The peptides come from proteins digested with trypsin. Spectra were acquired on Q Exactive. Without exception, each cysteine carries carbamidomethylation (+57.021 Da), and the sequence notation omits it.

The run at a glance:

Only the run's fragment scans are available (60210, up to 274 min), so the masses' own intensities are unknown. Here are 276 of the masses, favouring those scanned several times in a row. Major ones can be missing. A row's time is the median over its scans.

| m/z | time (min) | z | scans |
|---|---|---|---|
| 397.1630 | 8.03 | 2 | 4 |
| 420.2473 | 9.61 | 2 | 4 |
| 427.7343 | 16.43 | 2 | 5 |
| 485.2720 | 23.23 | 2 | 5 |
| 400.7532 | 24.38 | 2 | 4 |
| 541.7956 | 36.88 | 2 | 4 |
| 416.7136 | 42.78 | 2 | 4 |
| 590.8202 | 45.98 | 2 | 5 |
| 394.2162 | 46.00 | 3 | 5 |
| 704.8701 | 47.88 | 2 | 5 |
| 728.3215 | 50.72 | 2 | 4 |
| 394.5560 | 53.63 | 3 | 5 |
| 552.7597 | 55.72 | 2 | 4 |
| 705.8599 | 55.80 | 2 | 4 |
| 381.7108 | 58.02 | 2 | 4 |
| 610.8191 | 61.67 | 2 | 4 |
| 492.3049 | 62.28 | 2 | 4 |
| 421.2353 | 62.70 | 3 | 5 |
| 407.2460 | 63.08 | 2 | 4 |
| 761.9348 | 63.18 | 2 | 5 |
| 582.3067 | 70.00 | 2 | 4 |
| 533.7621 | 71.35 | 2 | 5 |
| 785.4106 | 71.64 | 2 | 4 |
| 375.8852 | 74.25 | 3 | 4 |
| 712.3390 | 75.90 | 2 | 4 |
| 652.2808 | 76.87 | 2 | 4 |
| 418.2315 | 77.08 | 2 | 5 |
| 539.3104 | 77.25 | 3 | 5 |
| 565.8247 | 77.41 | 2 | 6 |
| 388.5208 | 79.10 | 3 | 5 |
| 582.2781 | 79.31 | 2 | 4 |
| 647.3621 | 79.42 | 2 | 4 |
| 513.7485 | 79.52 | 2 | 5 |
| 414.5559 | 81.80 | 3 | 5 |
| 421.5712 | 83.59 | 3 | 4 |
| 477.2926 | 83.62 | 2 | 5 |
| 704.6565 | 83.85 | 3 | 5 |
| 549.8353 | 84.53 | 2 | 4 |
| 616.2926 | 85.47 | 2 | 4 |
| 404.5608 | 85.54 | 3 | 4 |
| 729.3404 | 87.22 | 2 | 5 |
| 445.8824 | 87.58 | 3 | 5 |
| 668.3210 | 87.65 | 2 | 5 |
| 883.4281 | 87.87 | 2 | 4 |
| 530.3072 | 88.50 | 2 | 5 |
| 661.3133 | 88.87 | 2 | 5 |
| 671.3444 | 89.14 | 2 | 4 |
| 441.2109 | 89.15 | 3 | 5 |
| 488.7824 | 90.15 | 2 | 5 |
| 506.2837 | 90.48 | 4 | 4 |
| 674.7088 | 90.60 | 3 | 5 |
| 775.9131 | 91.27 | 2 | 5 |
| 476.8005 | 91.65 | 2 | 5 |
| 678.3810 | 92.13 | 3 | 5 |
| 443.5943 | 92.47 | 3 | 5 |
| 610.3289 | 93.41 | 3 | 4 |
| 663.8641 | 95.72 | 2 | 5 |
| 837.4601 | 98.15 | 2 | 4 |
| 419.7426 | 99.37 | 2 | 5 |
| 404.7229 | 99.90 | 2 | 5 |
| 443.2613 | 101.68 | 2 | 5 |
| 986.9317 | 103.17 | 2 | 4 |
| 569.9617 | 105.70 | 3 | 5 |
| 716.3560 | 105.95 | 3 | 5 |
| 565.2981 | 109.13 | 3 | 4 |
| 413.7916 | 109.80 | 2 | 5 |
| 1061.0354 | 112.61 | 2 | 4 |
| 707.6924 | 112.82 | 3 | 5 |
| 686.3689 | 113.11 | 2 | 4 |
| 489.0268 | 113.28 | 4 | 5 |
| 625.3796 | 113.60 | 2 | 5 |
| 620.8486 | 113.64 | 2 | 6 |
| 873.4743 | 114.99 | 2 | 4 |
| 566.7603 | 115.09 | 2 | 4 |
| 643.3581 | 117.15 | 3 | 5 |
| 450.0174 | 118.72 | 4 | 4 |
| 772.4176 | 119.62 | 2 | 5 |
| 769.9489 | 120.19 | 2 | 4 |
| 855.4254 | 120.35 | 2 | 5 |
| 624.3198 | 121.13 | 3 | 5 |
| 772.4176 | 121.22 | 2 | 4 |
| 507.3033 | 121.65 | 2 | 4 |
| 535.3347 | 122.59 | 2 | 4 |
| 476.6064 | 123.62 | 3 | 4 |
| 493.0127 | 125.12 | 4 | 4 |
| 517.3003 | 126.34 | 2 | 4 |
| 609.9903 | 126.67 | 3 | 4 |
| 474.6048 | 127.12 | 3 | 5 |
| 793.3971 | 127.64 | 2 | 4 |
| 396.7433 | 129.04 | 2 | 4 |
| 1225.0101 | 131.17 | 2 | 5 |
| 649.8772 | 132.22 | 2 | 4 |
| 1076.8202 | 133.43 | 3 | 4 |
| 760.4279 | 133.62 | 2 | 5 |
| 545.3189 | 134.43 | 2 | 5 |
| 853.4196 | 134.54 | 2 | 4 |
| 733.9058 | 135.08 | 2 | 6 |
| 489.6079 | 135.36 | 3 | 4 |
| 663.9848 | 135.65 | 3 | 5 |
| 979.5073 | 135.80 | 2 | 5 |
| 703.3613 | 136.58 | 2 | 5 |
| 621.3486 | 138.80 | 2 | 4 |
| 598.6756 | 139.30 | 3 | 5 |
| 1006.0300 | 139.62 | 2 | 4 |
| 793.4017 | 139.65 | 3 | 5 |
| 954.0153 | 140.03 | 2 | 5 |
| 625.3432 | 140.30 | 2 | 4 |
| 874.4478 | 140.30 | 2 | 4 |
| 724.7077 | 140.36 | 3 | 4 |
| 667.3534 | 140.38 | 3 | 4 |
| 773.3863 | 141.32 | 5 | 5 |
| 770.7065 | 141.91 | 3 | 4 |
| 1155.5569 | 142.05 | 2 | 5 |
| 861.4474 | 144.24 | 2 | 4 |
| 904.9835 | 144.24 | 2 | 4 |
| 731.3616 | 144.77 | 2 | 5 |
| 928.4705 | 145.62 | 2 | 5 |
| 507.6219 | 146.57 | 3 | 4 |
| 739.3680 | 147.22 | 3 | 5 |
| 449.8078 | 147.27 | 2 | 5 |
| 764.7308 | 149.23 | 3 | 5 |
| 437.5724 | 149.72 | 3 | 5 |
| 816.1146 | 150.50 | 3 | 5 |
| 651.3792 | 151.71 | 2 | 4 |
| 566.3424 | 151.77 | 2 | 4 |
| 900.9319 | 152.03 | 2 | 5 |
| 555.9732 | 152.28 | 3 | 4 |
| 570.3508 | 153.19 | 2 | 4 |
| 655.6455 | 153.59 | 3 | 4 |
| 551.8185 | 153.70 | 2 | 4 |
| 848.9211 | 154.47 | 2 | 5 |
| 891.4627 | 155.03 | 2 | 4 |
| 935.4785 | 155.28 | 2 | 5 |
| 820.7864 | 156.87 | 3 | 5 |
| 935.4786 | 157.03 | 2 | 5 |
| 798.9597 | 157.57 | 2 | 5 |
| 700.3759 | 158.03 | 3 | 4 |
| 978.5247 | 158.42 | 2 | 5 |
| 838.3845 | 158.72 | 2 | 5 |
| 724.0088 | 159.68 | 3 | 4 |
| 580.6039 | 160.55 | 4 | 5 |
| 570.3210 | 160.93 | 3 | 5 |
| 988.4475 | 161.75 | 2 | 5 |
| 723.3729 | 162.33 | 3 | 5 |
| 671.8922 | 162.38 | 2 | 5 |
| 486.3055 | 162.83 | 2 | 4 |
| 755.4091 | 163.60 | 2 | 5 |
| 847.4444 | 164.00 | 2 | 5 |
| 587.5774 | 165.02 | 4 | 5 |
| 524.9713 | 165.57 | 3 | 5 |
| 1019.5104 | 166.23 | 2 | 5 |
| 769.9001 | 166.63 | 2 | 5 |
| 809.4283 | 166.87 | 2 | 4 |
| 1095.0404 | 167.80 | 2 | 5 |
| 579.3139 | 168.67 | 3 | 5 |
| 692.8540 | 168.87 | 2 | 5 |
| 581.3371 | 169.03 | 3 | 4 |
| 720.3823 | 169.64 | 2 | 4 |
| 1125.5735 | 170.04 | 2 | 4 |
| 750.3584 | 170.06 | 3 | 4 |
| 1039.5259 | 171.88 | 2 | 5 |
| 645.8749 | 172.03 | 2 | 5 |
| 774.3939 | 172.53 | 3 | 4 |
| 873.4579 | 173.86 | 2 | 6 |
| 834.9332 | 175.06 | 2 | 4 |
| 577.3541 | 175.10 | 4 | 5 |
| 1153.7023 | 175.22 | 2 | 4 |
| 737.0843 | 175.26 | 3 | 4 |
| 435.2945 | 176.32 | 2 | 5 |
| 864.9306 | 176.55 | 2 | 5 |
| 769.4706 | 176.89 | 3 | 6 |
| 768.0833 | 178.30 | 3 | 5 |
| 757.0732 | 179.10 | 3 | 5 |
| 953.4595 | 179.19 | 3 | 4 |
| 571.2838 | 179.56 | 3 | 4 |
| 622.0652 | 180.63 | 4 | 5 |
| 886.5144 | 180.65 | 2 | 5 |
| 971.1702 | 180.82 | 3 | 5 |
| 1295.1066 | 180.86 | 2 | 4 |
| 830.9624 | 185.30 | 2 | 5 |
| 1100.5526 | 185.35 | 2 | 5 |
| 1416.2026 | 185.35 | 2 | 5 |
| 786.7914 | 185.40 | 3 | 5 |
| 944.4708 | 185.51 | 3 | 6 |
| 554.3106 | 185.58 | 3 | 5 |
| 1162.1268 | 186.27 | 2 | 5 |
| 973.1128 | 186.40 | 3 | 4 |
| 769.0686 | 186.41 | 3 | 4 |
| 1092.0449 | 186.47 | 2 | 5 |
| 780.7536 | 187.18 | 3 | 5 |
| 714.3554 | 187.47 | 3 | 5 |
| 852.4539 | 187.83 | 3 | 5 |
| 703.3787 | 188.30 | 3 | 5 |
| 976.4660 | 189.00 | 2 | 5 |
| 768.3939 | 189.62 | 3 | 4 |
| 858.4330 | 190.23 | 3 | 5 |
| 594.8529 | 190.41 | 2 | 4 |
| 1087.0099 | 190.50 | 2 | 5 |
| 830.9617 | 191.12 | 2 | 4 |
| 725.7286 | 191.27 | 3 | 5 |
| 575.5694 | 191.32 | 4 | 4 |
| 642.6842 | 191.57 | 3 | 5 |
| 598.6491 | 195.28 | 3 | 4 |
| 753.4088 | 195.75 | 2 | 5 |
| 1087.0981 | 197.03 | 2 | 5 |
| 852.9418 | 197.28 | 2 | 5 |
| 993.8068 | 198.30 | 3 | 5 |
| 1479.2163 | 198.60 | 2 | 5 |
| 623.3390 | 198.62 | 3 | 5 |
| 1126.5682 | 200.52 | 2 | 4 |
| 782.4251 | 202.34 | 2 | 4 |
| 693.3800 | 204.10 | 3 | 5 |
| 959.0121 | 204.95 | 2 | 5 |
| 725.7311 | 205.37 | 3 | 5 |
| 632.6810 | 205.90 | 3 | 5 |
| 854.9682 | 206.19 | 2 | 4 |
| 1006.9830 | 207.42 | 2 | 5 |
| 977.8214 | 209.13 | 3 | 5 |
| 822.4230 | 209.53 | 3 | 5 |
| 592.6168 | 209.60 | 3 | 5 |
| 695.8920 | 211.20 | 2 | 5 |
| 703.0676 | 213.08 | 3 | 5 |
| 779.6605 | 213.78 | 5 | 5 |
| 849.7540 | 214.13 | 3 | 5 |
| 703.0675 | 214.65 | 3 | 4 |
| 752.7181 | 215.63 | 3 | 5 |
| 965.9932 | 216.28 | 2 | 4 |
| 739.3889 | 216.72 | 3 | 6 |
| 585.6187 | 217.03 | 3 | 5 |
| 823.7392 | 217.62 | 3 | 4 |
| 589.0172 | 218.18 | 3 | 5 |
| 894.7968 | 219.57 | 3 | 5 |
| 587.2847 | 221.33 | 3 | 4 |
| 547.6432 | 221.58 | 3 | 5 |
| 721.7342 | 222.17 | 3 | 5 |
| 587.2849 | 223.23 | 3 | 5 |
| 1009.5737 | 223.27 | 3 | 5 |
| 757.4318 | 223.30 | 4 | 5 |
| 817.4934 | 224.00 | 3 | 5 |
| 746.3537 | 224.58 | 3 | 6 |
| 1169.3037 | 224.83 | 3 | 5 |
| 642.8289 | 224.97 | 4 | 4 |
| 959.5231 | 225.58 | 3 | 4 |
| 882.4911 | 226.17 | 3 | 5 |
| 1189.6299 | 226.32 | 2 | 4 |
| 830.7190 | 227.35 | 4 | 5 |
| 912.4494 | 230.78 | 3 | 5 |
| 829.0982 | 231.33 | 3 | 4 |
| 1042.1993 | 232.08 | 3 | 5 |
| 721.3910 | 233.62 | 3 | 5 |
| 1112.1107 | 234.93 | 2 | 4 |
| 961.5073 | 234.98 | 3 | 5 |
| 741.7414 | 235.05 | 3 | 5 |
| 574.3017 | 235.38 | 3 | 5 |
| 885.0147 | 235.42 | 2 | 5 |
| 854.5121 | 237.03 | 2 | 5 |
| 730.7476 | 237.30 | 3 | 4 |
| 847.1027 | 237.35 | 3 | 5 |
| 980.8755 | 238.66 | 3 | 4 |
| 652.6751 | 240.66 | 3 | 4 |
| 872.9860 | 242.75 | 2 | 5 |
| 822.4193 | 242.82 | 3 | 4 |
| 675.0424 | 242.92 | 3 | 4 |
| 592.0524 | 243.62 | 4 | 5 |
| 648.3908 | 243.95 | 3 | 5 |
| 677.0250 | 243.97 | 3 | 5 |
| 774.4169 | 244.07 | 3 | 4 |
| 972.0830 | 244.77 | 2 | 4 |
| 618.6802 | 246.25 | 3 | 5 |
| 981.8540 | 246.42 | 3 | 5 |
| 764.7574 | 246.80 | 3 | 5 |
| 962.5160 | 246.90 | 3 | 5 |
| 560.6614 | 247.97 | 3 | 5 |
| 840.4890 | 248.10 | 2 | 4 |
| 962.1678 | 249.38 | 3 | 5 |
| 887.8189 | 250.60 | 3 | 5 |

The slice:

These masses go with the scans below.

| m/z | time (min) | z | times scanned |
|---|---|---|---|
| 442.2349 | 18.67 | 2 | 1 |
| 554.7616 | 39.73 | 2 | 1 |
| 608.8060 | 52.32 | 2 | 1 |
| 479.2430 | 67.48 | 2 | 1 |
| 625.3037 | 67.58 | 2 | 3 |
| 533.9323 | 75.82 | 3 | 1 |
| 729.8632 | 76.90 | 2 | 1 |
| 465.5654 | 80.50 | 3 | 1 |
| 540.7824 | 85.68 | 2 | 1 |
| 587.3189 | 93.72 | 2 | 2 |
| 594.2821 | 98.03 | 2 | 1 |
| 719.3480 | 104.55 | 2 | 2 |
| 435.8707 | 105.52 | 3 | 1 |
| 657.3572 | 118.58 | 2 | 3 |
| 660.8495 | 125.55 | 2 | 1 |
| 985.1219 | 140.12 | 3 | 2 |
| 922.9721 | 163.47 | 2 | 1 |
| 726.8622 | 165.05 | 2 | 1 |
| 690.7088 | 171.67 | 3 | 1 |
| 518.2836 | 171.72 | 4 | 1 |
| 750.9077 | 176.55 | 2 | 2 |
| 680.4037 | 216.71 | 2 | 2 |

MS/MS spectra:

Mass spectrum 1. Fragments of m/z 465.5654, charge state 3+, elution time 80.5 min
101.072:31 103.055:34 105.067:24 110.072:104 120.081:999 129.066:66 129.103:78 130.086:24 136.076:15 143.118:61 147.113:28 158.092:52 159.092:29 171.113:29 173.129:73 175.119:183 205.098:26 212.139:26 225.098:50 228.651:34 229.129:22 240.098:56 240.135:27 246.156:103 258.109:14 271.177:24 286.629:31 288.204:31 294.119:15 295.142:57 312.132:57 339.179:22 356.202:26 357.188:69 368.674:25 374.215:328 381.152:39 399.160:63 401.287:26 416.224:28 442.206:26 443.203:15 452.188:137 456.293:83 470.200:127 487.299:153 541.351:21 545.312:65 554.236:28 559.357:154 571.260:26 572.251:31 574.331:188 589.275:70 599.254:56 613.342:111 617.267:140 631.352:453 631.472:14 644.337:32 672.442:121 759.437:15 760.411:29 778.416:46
Best match: SSHSAFFASLQGR, 99%
Peaks accounted for: Imm-F = 120.081; y6+ = 631.352; y1+ = 175.119; b6+ = 617.267; b5-H2O+ = 452.188; b5+ = 470.200; y6-H2O+ = 613.342; Imm-H = 110.072; a6+ = 589.275; b4+ = 399.160; b3+ = 312.132; internal FF = 295.142; b6-H2O+ = 599.254; y1-NH3+ = 158.092; internal SH = 225.098; y7+ = 778.416; b4-H2O+ = 381.152; Imm-Q = 101.072; y7-H2O+ = 760.411; a5+ = 442.206; internal HSAF = 443.203; b3-H2O+ = 294.119

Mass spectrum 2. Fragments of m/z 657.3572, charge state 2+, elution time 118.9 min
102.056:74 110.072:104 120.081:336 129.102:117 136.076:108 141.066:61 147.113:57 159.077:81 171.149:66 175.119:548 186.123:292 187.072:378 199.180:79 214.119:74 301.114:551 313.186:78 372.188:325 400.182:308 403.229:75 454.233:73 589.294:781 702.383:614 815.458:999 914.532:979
Best match: GENVVLIGELDR, 99%
Peaks accounted for: y7+ = 815.458; y8+ = 914.532; y5+ = 589.294; y6+ = 702.383; b3+ = 301.114; y1+ = 175.119; b2+ = 187.072; a4+ = 372.188; b4+ = 400.182; internal NV-CO = 186.123; a2+ = 159.077; internal NVV = 313.186; y3+ = 403.229; Imm-E = 102.056; internal NV = 214.119

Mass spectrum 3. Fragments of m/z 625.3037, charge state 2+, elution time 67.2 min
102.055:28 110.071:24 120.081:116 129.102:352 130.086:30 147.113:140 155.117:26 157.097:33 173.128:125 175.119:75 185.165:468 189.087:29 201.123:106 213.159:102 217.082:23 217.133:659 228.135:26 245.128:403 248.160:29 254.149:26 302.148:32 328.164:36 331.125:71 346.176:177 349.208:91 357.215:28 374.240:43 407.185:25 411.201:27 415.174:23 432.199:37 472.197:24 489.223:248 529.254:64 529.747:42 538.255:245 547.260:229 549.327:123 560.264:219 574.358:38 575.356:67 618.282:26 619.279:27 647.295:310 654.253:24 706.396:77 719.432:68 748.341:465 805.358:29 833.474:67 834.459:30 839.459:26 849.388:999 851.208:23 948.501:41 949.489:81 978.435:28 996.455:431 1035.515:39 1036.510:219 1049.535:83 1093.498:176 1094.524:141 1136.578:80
Best match: GVPFTTSAGPCR, 99%
Peaks accounted for: y8+ = 849.388; internal PF-CO = 217.133; y7+ = 748.341; y9+ = 996.455; internal PF = 245.128; a2+ = 129.102; y6+ = 647.295; y4+ = 489.223; y10-H2O++ = 538.255; y10++ = 547.260; y5+ = 560.264; internal PFT = 346.176; y10+ = 1093.498; Imm-F = 120.081; y1+ = 175.119; y3+ = 432.199; internal PFT-H2O = 328.164; b2+ = 157.097; internal TS = 189.087; y9-H2O+ = 978.435; b3+ = 254.149; y4-NH3+ = 472.197; y3-NH3+ = 415.174

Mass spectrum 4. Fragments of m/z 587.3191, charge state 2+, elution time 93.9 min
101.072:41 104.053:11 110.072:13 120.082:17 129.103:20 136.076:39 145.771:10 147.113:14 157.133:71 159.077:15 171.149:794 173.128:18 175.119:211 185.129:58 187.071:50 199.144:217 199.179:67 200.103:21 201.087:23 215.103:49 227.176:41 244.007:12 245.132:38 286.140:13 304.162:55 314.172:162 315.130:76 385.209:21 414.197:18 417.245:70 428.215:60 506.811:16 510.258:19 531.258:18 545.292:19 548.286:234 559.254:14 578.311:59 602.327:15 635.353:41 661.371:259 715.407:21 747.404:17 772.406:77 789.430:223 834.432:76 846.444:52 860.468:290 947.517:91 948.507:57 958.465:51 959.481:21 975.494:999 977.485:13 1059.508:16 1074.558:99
Best match: VVDAQIMLER, 99%
Peaks accounted for: y8+ = 975.494; a2+ = 171.149; y7+ = 860.468; y5+ = 661.371; y4+ = 548.286; y6+ = 789.430; b2+ = 199.144; y1+ = 175.119; b3+ = 314.172; y9+ = 1074.558; y6-NH3+ = 772.406; internal DAQ = 315.130; y3+ = 417.245; internal DAQI = 428.215; p-H2O++ = 578.311; y2+ = 304.162; y8-NH3+ = 958.465; internal DA = 187.071; internal VD = 215.103; Imm-Q = 101.072; internal IM = 245.132; internal AQ = 200.103; b4+ = 385.209; internal VDAQ = 414.197; y4-NH3+ = 531.258; internal DA-CO = 159.077; internal VDA = 286.140; Imm-M = 104.053

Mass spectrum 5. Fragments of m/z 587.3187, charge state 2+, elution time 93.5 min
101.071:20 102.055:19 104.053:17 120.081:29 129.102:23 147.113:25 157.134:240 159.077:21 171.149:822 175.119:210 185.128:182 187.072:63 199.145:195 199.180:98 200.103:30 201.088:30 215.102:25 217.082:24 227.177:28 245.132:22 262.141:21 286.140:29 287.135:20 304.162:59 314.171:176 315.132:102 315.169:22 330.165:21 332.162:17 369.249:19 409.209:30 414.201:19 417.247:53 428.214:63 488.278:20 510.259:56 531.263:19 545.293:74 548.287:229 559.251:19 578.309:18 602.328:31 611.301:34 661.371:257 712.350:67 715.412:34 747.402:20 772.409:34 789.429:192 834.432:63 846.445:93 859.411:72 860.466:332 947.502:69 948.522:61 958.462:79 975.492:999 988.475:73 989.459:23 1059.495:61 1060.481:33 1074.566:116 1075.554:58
Same precursor as scan 4 and at about the same time. Recurring here: that scan's y2+, y3+, y4+, y5+, y6+, y7+, y8+ and y9+.
Best match: VVDAQIMLER, 99%
Peaks accounted for: y8+ = 975.492; a2+ = 171.149; y7+ = 860.466; y5+ = 661.371; y4+ = 548.287; y1+ = 175.119; b2+ = 199.145; y6+ = 789.429; b3+ = 314.171; y9+ = 1074.566; internal DAQ = 315.132; y8-NH3+ = 958.462; internal DAQI = 428.214; internal DA = 187.072; y2+ = 304.162; y3+ = 417.247; y6-NH3+ = 772.409; internal AQ = 200.103; internal VDA = 286.140; internal VD = 215.102; internal IM = 245.132; internal DA-CO = 159.077; y2-NH3+ = 287.135; Imm-Q = 101.071; y4-NH3+ = 531.263; internal VDAQ = 414.201; Imm-E = 102.055; p-H2O++ = 578.309; Imm-M = 104.053

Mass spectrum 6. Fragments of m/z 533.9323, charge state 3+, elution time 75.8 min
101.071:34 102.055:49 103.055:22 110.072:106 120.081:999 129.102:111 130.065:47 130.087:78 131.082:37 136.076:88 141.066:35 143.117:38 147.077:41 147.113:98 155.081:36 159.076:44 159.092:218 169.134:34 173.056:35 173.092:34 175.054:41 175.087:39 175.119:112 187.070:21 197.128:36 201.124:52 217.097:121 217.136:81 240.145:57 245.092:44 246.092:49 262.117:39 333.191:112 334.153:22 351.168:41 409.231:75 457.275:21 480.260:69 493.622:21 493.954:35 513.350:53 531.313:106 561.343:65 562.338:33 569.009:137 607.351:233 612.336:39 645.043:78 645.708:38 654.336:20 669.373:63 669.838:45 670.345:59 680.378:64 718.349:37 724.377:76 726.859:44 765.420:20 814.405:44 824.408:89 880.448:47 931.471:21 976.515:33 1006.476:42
Best match: FNGGGHVNHSIFWK, 99%
Peaks accounted for: Imm-F = 120.081; Imm-W = 159.092; y2+ = 333.191; y1-H2O+ = 129.102; Imm-H = 110.072; y1+ = 147.113; y1-NH3+ = 130.087; y3+ = 480.260; y5+ = 680.378; y12++ isotope = 670.345; internal SI = 201.124; y12++ = 669.838; y13++ = 726.859; b2-NH3+ = 245.092; b2+ = 262.117; internal FW = 334.153; y7+ = 931.471

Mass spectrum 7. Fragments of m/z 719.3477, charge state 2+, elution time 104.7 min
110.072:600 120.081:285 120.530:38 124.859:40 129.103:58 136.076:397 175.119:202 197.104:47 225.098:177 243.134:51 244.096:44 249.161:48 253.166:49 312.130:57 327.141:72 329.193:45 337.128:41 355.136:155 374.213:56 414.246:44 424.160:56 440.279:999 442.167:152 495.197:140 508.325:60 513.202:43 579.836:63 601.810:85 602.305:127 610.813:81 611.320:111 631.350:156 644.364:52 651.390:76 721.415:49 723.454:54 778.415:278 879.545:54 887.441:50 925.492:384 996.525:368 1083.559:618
Compared with scan 1, the neutral mass is about 43.01 Da heavier. The peaks in common include scan 1's y1+, y6+ and y7+. Shifted by that mass: scan 1's b3+ to 355.136, b4+ to 442.167, b5+ to 513.202.
Best match: [+43.0058]-SSHSAFFASLQGR, 85%
Peaks accounted for: y10+ = 1083.559; Imm-H = 110.072; y8+ = 925.492; y9+ = 996.525; Imm-F = 120.081; y7+ = 778.415; y1+ = 175.119; internal SH = 225.098; y6+ = 631.350; b3+ = 355.136; b4+ = 442.167; b5-H2O+ = 495.197; y11-NH3++ = 602.305; y11++ isotope = 611.320; y11-H2O++ = 601.810; y11++ = 610.813; a3+ = 327.141; internal SHS = 312.130; b4-H2O+ = 424.160; internal SH-CO = 197.104; b5+ = 513.202; b3-H2O+ = 337.128

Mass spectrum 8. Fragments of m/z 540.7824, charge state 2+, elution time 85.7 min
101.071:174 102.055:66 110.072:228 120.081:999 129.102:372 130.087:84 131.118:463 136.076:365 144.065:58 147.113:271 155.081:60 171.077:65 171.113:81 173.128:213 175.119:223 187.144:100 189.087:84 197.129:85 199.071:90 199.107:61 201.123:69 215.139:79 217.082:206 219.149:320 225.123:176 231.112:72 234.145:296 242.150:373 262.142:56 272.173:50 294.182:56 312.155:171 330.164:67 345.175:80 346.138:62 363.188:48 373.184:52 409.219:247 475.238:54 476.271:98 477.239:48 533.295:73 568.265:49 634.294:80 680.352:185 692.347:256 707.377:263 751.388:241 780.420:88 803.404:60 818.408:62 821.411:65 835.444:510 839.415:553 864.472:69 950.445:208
Best match: DTLAFTAVDK, 95%
Peaks accounted for: Imm-F = 120.081; y1-H2O+ = 129.102; y1+ = 147.113; y7+ = 751.388; b2+ = 217.082; y6+ = 680.352; b3-H2O+ = 312.155; b2-H2O+ = 199.071; y1-NH3+ = 130.087; a2+ = 189.087; y5+ = 533.295; y8+ = 864.472; b3+ = 330.164; y2+ = 262.142

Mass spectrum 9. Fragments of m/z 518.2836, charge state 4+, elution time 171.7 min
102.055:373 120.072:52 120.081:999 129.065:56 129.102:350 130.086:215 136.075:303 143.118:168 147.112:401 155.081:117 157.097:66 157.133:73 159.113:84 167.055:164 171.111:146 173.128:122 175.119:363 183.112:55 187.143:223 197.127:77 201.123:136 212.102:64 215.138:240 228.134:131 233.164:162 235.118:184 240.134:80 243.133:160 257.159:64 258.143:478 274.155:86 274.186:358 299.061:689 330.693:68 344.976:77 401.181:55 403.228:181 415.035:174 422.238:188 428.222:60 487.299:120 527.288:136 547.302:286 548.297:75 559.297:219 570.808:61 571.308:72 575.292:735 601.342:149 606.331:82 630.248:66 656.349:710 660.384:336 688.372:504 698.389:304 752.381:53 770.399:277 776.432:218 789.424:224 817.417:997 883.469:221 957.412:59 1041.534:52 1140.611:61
Best match: DRVGFLEISGLLNPHFQK, 99%
Peaks accounted for: Imm-F = 120.081; b7+ = 817.417; b5+ = 575.292; y5+ = 656.349; b6+ = 688.372; y2-NH3+ = 258.143; y1+ = 147.112; Imm-E = 102.055; y1-H2O+ = 129.102; a6+ = 660.384; y6+ = 770.399; internal LE-CO = 215.138; a7+ = 789.424; y7+ = 883.469; y4+ = 559.297; y1-NH3+ = 130.086; y3+ = 422.238; internal PH = 235.118; internal GL-CO = 143.118; internal LE = 243.133; internal GL = 171.111; internal IS = 201.123; y9++ = 527.288; internal LN = 228.134; internal IS-CO = 173.128; y14+++ = 548.297; y10++ isotope = 571.308; internal VG = 157.097; y2-H2O+ = 257.159; internal NP = 212.102; y10+ = 1140.611; y10++ = 570.808; b4+ = 428.222; internal IS-H2O = 183.112

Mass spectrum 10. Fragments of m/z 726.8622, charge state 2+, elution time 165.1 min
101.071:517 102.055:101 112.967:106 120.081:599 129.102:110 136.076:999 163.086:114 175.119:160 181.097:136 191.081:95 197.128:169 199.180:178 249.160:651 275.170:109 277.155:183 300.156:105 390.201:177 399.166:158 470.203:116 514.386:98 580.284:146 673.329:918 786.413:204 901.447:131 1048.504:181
Best match: LYQFDLPWDAGK, 99%
Peaks accounted for: Imm-Y = 136.076; y6+ = 673.329; a2+ = 249.160; Imm-F = 120.081; Imm-Q = 101.071; y7+ = 786.413; b2+ = 277.155; y9+ = 1048.504; y4+ = 390.201; internal PWD = 399.166; y10-NH3++ = 580.284; y8+ = 901.447; internal PWDA = 470.203; y1-H2O+ = 129.102; y3+ = 275.170

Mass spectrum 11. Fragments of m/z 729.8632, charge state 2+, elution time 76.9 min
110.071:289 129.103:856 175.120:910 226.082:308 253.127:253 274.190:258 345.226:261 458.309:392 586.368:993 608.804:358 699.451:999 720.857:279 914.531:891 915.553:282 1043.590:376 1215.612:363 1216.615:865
Best match: ENGDESQLQLAVR, 99%
Peaks accounted for: y6+ = 699.451; y5+ = 586.368; y1+ = 175.120; y8+ = 914.531; y4+ = 458.309; y9+ = 1043.590; y11+ = 1215.612; b2-H2O+ = 226.082; p-H2O++ = 720.857; y3+ = 345.226; y2+ = 274.190

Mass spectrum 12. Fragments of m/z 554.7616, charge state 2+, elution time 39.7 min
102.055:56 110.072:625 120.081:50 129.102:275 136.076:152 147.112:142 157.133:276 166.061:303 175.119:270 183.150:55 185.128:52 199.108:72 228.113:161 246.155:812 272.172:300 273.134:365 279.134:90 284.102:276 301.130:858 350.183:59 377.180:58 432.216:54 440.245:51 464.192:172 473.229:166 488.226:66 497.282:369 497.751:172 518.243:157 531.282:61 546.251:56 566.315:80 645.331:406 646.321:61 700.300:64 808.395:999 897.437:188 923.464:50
Best match: YHYNVADAR, 99%
Peaks accounted for: y7+ = 808.395; b2+ = 301.130; y2+ = 246.155; Imm-H = 110.072; y6+ = 645.331; a2+ = 273.134; y1+ = 175.119; b3+ = 464.192; y8++ = 473.229; Imm-Y = 136.076; y5+ = 531.282; internal YNV = 377.180; p-NH3++ = 546.251; y4+ = 432.216

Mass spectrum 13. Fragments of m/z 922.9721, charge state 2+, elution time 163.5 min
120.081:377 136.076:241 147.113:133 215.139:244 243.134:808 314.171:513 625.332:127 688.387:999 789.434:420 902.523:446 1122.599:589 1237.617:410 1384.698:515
Best match: LEAFFDGYITPETTIK, 99%
Peaks accounted for: y6+ = 688.387; b2+ = 243.134; y10+ = 1122.599; y12+ = 1384.698; b3+ = 314.171; y8+ = 902.523; y7+ = 789.434; Imm-F = 120.081; a2+ = 215.139; Imm-Y = 136.076; y1+ = 147.113

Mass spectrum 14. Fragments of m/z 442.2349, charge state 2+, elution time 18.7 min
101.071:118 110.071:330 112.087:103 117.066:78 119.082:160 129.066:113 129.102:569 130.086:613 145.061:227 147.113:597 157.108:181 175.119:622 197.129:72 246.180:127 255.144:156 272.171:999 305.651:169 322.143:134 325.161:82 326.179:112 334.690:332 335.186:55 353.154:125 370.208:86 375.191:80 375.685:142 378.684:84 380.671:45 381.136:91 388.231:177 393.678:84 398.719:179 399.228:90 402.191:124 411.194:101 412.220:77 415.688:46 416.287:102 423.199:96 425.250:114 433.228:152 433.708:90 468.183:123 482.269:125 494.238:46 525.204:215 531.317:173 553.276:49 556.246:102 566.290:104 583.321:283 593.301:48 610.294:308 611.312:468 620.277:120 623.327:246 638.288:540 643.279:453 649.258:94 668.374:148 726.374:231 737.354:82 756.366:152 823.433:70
Best match: SGAHDGLVK, 99%
Peaks accounted for: y1-NH3+ = 130.086; y1+ = 147.113; y1-H2O+ = 129.102; b7+ = 638.288; y6++ = 334.690; Imm-H = 110.071; a7+ = 610.294; b2+ = 145.061; b6+ = 525.204; y8++ = 398.719; y5+ = 531.317; p-H2O++ = 433.228; y6+ = 668.374; y2+ = 246.180; b4+ = 353.154; b5+ = 468.183; b7-H2O+ = 620.277; y6-NH3++ = 326.179; y4+ = 416.287; internal HDGL = 423.199; y7++ = 370.208; b8+ = 737.354; a4+ = 325.161; a2+ = 117.066

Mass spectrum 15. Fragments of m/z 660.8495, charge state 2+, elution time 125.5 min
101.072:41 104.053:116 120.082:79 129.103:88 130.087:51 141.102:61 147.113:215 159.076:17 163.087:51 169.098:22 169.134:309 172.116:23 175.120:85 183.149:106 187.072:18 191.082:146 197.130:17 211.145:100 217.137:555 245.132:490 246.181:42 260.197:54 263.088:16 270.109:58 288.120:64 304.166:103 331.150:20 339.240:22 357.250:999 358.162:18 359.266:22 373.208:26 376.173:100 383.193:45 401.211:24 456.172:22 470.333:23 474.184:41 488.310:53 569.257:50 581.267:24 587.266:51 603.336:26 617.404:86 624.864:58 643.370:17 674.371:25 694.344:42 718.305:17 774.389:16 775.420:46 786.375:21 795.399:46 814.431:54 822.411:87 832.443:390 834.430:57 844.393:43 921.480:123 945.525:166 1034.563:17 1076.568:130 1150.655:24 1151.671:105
Best match: LMMIGTADEIVK, 99%
Peaks accounted for: a2+ = 217.137; b2+ = 245.132; y8+ = 832.443; y1+ = 147.113; y9+ = 945.525; y10+ = 1076.568; Imm-M = 104.053; b3+ = 376.173; y1-H2O+ = 129.103; internal TAD = 288.120; internal TAD-H2O = 270.109; y8-H2O+ = 814.431; y4+ = 488.310; y1-NH3+ = 130.087; y7+ = 775.420; y2+ = 246.181; y5+ = 603.336; y6+ = 674.371; y3+ = 359.266; internal AD = 187.072; b3-H2O+ = 358.162; internal GT = 159.076; internal MM = 263.088

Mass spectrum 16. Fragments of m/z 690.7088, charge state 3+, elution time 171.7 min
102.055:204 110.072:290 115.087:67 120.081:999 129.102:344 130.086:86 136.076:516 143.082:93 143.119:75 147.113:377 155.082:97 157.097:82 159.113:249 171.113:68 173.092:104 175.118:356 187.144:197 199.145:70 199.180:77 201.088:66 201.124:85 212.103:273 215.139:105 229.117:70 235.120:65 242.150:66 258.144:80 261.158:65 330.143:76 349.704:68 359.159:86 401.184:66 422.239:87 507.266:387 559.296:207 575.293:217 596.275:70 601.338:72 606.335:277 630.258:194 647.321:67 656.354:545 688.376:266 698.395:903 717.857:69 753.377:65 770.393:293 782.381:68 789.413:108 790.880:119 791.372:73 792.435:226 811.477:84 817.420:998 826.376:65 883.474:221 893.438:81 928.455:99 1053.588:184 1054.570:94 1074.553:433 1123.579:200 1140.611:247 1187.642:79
The same neutral mass as scan 9, in a different charge state and at about the same time. The peaks in common include scan 9's b7+, y1+, y3+, y4+, y5+, y6+, y7+ and y10+.
Best match: DRVGFLEISGLLNPHFQK, 99%
Peaks accounted for: Imm-F = 120.081; b7+ = 817.420; y5+ = 656.354; b10+ = 1074.553; y1+ = 147.113; y1-H2O+ = 129.102; y6+ = 770.393; Imm-H = 110.072; internal NP = 212.103; b6+ = 688.376; y10+ = 1140.611; y7+ = 883.474; b5+ = 575.293; y4+ = 559.296; Imm-E = 102.055; y10-NH3+ = 1123.579; y9+ = 1053.588; y3+ = 422.239; y1-NH3+ = 130.086; internal IS = 201.124; internal VG = 157.097; y2-NH3+ = 258.144; b11+ = 1187.642; internal GL-CO = 143.119; internal GL = 171.113; y6-NH3+ = 753.377; internal PH = 235.120; internal FL = 261.158

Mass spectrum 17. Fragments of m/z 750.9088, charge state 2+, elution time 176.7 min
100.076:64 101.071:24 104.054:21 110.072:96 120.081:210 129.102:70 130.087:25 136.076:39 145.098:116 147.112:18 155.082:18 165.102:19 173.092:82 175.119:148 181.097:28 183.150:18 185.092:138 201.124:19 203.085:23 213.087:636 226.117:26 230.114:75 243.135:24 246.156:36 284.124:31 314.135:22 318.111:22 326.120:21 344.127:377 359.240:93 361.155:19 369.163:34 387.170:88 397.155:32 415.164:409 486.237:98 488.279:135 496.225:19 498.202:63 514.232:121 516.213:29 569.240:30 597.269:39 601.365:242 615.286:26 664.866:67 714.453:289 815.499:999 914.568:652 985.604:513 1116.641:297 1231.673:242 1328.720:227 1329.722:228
Best match: ATPDMAVTLLEIAR, 99%
Peaks accounted for: y7+ = 815.499; y8+ = 914.568; internal PD = 213.087; y9+ = 985.604; internal PDMA = 415.164; internal PDM = 344.127; y10+ = 1116.641; y6+ = 714.453; y5+ = 601.365; y11+ = 1231.673; y12+ isotope = 1329.722; y12+ = 1328.720; y1+ = 175.119; internal PD-CO = 185.092; y4+ = 488.279; internal PDMAV = 514.232; a2+ = 145.098; y3+ = 359.240; b2+ = 173.092; y12++ = 664.866; b5-H2O+ = 498.202; y2+ = 246.156; b6-H2O+ = 569.240; b5+ = 516.213; internal LE = 243.135; internal MA = 203.085; internal TPD = 314.135; internal DMA = 318.111; Imm-M = 104.054; internal VT = 201.124; b2-H2O+ = 155.082

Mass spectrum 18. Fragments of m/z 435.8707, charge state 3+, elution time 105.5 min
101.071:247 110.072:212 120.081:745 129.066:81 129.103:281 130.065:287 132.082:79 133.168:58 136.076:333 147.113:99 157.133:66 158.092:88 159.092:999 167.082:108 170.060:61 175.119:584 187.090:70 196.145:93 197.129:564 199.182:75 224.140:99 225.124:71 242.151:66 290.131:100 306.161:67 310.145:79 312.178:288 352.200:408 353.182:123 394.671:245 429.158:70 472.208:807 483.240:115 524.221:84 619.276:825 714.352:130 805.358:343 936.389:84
Best match: QLQMWFCHR, 99%
Peaks accounted for: Imm-W = 159.092; y4+ = 619.276; y3+ = 472.208; Imm-F = 120.081; y1+ = 175.119; b3-H2O+ = 352.200; y5+ = 805.358; y2+ = 312.178; a1+ = 101.071; y5-NH3++ = 394.671; Imm-H = 110.072; b3-NH3+ = 353.182; b4-H2O+ = 483.240; b2-H2O+ = 224.140; y1-NH3+ = 158.092; y7-NH3++ = 524.221; y6+ = 936.389; y4++ = 310.145; b2-NH3+ = 225.124; b2+ = 242.151

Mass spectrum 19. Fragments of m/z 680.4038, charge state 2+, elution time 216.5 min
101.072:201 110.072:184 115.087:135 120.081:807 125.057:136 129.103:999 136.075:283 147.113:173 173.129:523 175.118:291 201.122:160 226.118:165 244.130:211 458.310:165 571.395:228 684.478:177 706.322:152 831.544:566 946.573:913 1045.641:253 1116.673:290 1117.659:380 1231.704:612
Best match: KDAVDFLIGLLR, 99%
Peaks accounted for: y8+ = 946.573; Imm-F = 120.081; y11+ = 1231.704; y7+ = 831.544; y1+ = 175.118; y10+ = 1116.673; y9+ = 1045.641; y5+ = 571.395; b2+ = 244.130; y6+ = 684.478; b2-H2O+ = 226.118; y4+ = 458.310

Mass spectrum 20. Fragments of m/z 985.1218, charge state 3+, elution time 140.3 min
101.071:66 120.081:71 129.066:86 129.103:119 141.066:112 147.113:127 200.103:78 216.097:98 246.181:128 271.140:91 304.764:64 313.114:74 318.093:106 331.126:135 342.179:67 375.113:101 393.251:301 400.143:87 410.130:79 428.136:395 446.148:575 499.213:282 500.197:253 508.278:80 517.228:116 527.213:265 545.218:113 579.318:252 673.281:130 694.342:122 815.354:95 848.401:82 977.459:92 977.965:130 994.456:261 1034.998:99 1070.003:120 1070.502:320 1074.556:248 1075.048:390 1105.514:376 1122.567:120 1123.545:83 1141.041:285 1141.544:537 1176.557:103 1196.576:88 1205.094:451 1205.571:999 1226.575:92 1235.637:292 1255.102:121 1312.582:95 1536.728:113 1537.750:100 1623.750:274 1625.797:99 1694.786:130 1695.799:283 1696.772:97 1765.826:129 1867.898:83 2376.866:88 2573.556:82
Best match: AGSDDVGAAAANSTAASGEDLKNWDADFVK, 99%
Peaks accounted for: b5+ = 446.148; y22++ isotope = 1141.544; b5-H2O+ = 428.136; y21++ = 1105.514; y3+ = 393.251; y10+ = 1235.637; y22++ = 1141.041; y14+ = 1623.750; b6-H2O+ = 527.213; y8+ = 994.456; y5+ = 579.318; b4+ = 331.126; y18++ isotope = 977.965; b8+ = 673.281; y15+ = 1694.786; y16+ = 1765.826; y2+ = 246.181; y1+ = 147.113; y6+ = 694.342; y9+ = 1122.567; y20++ = 1070.003; y1-H2O+ = 129.103; a6+ = 517.228; b6+ = 545.218; y13+ = 1536.728; internal SDD = 318.093; y23++ = 1176.557; internal GSDD = 375.113; b3+ = 216.097; b10+ = 815.354; b16-H2O+ = 1312.582; y18++ = 977.459; internal GAAA = 271.140; y24-NH3++ = 1196.576; b2+ = 129.066; y4+ = 508.278; internal GAA = 200.103; b4-H2O+ = 313.114; Imm-F = 120.081; a2+ = 101.071

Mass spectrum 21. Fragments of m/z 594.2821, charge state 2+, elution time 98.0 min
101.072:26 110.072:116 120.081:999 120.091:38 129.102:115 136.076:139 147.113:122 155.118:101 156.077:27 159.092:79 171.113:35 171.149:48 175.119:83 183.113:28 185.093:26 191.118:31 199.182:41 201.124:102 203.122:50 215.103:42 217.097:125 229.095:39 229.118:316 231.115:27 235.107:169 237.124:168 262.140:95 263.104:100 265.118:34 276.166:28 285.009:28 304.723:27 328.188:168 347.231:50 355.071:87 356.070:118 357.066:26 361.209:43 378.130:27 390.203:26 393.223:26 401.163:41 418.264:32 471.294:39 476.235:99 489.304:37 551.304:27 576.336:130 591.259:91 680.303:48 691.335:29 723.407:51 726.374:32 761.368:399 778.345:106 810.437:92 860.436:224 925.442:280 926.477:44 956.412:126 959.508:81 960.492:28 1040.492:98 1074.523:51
Best match: FDDSFSAASLK, 99%
Peaks accounted for: Imm-F = 120.081; a2+ = 235.107; y6+ = 576.336; y1+ = 147.113; y1-H2O+ = 129.102; b2+ = 263.104; y10+ = 1040.492; y8+ = 810.437; y7+ = 723.407; y3+ = 347.231; y5-H2O+ = 471.294; y5+ = 489.304; y4+ = 418.264; b3+ = 378.130
Likely co-fragmented peptide: IDVVGIDDVDK, charge 2, m/z 594.31; its peaks: b2+ = 229.118; y2+ = 262.140; b3+ = 328.188; y3+ = 361.209; y4+ = 476.235; y5+ = 591.259; y7+ = 761.368; y8+ = 860.436; y9+ = 959.508

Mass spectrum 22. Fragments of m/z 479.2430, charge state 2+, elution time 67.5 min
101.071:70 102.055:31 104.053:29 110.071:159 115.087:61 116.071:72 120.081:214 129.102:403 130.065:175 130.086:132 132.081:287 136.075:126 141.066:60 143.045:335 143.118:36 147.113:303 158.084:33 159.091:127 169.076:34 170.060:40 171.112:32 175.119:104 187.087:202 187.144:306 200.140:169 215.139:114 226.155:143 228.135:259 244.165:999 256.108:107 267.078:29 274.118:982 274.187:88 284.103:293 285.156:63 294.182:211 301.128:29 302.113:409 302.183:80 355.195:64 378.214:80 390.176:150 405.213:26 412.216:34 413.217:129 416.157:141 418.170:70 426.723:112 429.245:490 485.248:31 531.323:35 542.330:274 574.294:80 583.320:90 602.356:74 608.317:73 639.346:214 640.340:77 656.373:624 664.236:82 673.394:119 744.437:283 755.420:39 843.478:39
Best match: DWNIGQPK, 99%
Peaks accounted for: y2+ = 244.165; a2+ = 274.118; y6+ = 656.373; y4+ = 429.245; b2+ = 302.113; y1-H2O+ = 129.102; y1+ = 147.113; b2-H2O+ = 284.103; y5+ = 542.330; internal NI = 228.135; y6-NH3+ = 639.346; internal NI-CO = 200.140; y2-H2O+ = 226.155; b3+ = 416.157; y1-NH3+ = 130.086; y7-NH3++ = 413.217; Imm-W = 159.091; Imm-Q = 101.071; y3-NH3+ = 355.195; internal NIG = 285.156; internal IG-CO = 143.118; y4-NH3+ = 412.216; internal IG = 171.112; internal WN = 301.128

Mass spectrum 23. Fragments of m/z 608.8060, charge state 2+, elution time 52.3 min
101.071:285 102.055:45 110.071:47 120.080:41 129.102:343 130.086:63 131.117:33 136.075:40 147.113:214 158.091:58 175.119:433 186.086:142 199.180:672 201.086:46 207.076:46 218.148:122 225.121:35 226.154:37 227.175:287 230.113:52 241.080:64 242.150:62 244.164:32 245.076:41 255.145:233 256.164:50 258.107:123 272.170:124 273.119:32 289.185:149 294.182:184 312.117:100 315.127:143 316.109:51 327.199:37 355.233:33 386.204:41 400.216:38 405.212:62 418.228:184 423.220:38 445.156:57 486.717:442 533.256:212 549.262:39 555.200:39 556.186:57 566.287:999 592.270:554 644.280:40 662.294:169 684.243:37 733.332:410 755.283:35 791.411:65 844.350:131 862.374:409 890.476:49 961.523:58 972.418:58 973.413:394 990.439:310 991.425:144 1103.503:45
Best match: LLQEAEDEAAK, 99%
Peaks accounted for: a2+ = 199.180; y9-H2O++ = 486.717; y7+ = 733.332; y8+ = 862.374; y9-NH3+ = 973.413; y1-H2O+ = 129.102; y9+ = 990.439; b2+ = 227.175; Imm-Q = 101.071; y1+ = 147.113; y5+ = 533.256; y4+ = 418.228; y6+ = 662.294; y3+ = 289.185; y8-H2O+ = 844.350; internal QE = 258.107; y2+ = 218.148; y1-NH3+ = 130.086; internal LQ = 242.150; y9-H2O+ = 972.418; internal EAED = 445.156; internal QE-CO = 230.113; internal EA = 201.086; Imm-E = 102.055; y10+ = 1103.503; internal ED = 245.076; y6-H2O+ = 644.280; y4-H2O+ = 400.216; b3+ = 355.233

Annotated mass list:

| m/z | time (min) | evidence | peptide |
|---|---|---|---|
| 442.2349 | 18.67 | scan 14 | SGAHDGLVK |
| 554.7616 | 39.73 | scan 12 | YHYNVADAR |
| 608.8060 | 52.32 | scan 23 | LLQEAEDEAAK |
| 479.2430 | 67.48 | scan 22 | DWNIGQPK |
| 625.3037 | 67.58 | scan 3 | GVPFTTSAGPCR |
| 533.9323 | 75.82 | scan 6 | FNGGGHVNHSIFWK |
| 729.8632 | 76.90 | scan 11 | ENGDESQLQLAVR |
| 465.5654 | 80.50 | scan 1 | SSHSAFFASLQGR |
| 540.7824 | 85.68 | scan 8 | DTLAFTAVDK |
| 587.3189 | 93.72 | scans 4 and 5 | VVDAQIMLER |
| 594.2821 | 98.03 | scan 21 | FDDSFSAASLK |
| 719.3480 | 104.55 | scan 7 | [+43.0058]-SSHSAFFASLQGR |
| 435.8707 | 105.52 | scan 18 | QLQMWFCHR |
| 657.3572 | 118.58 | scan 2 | GENVVLIGELDR |
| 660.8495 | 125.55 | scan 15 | LMMIGTADEIVK |
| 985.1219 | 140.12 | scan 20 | AGSDDVGAAAANSTAASGEDLKNWDADFVK |
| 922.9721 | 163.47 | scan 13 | LEAFFDGYITPETTIK |
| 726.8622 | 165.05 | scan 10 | LYQFDLPWDAGK |
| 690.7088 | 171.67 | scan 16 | DRVGFLEISGLLNPHFQK |
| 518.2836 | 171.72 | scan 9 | DRVGFLEISGLLNPHFQK |
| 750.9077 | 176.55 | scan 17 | ATPDMAVTLLEIAR |
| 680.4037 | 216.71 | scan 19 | KDAVDFLIGLLR |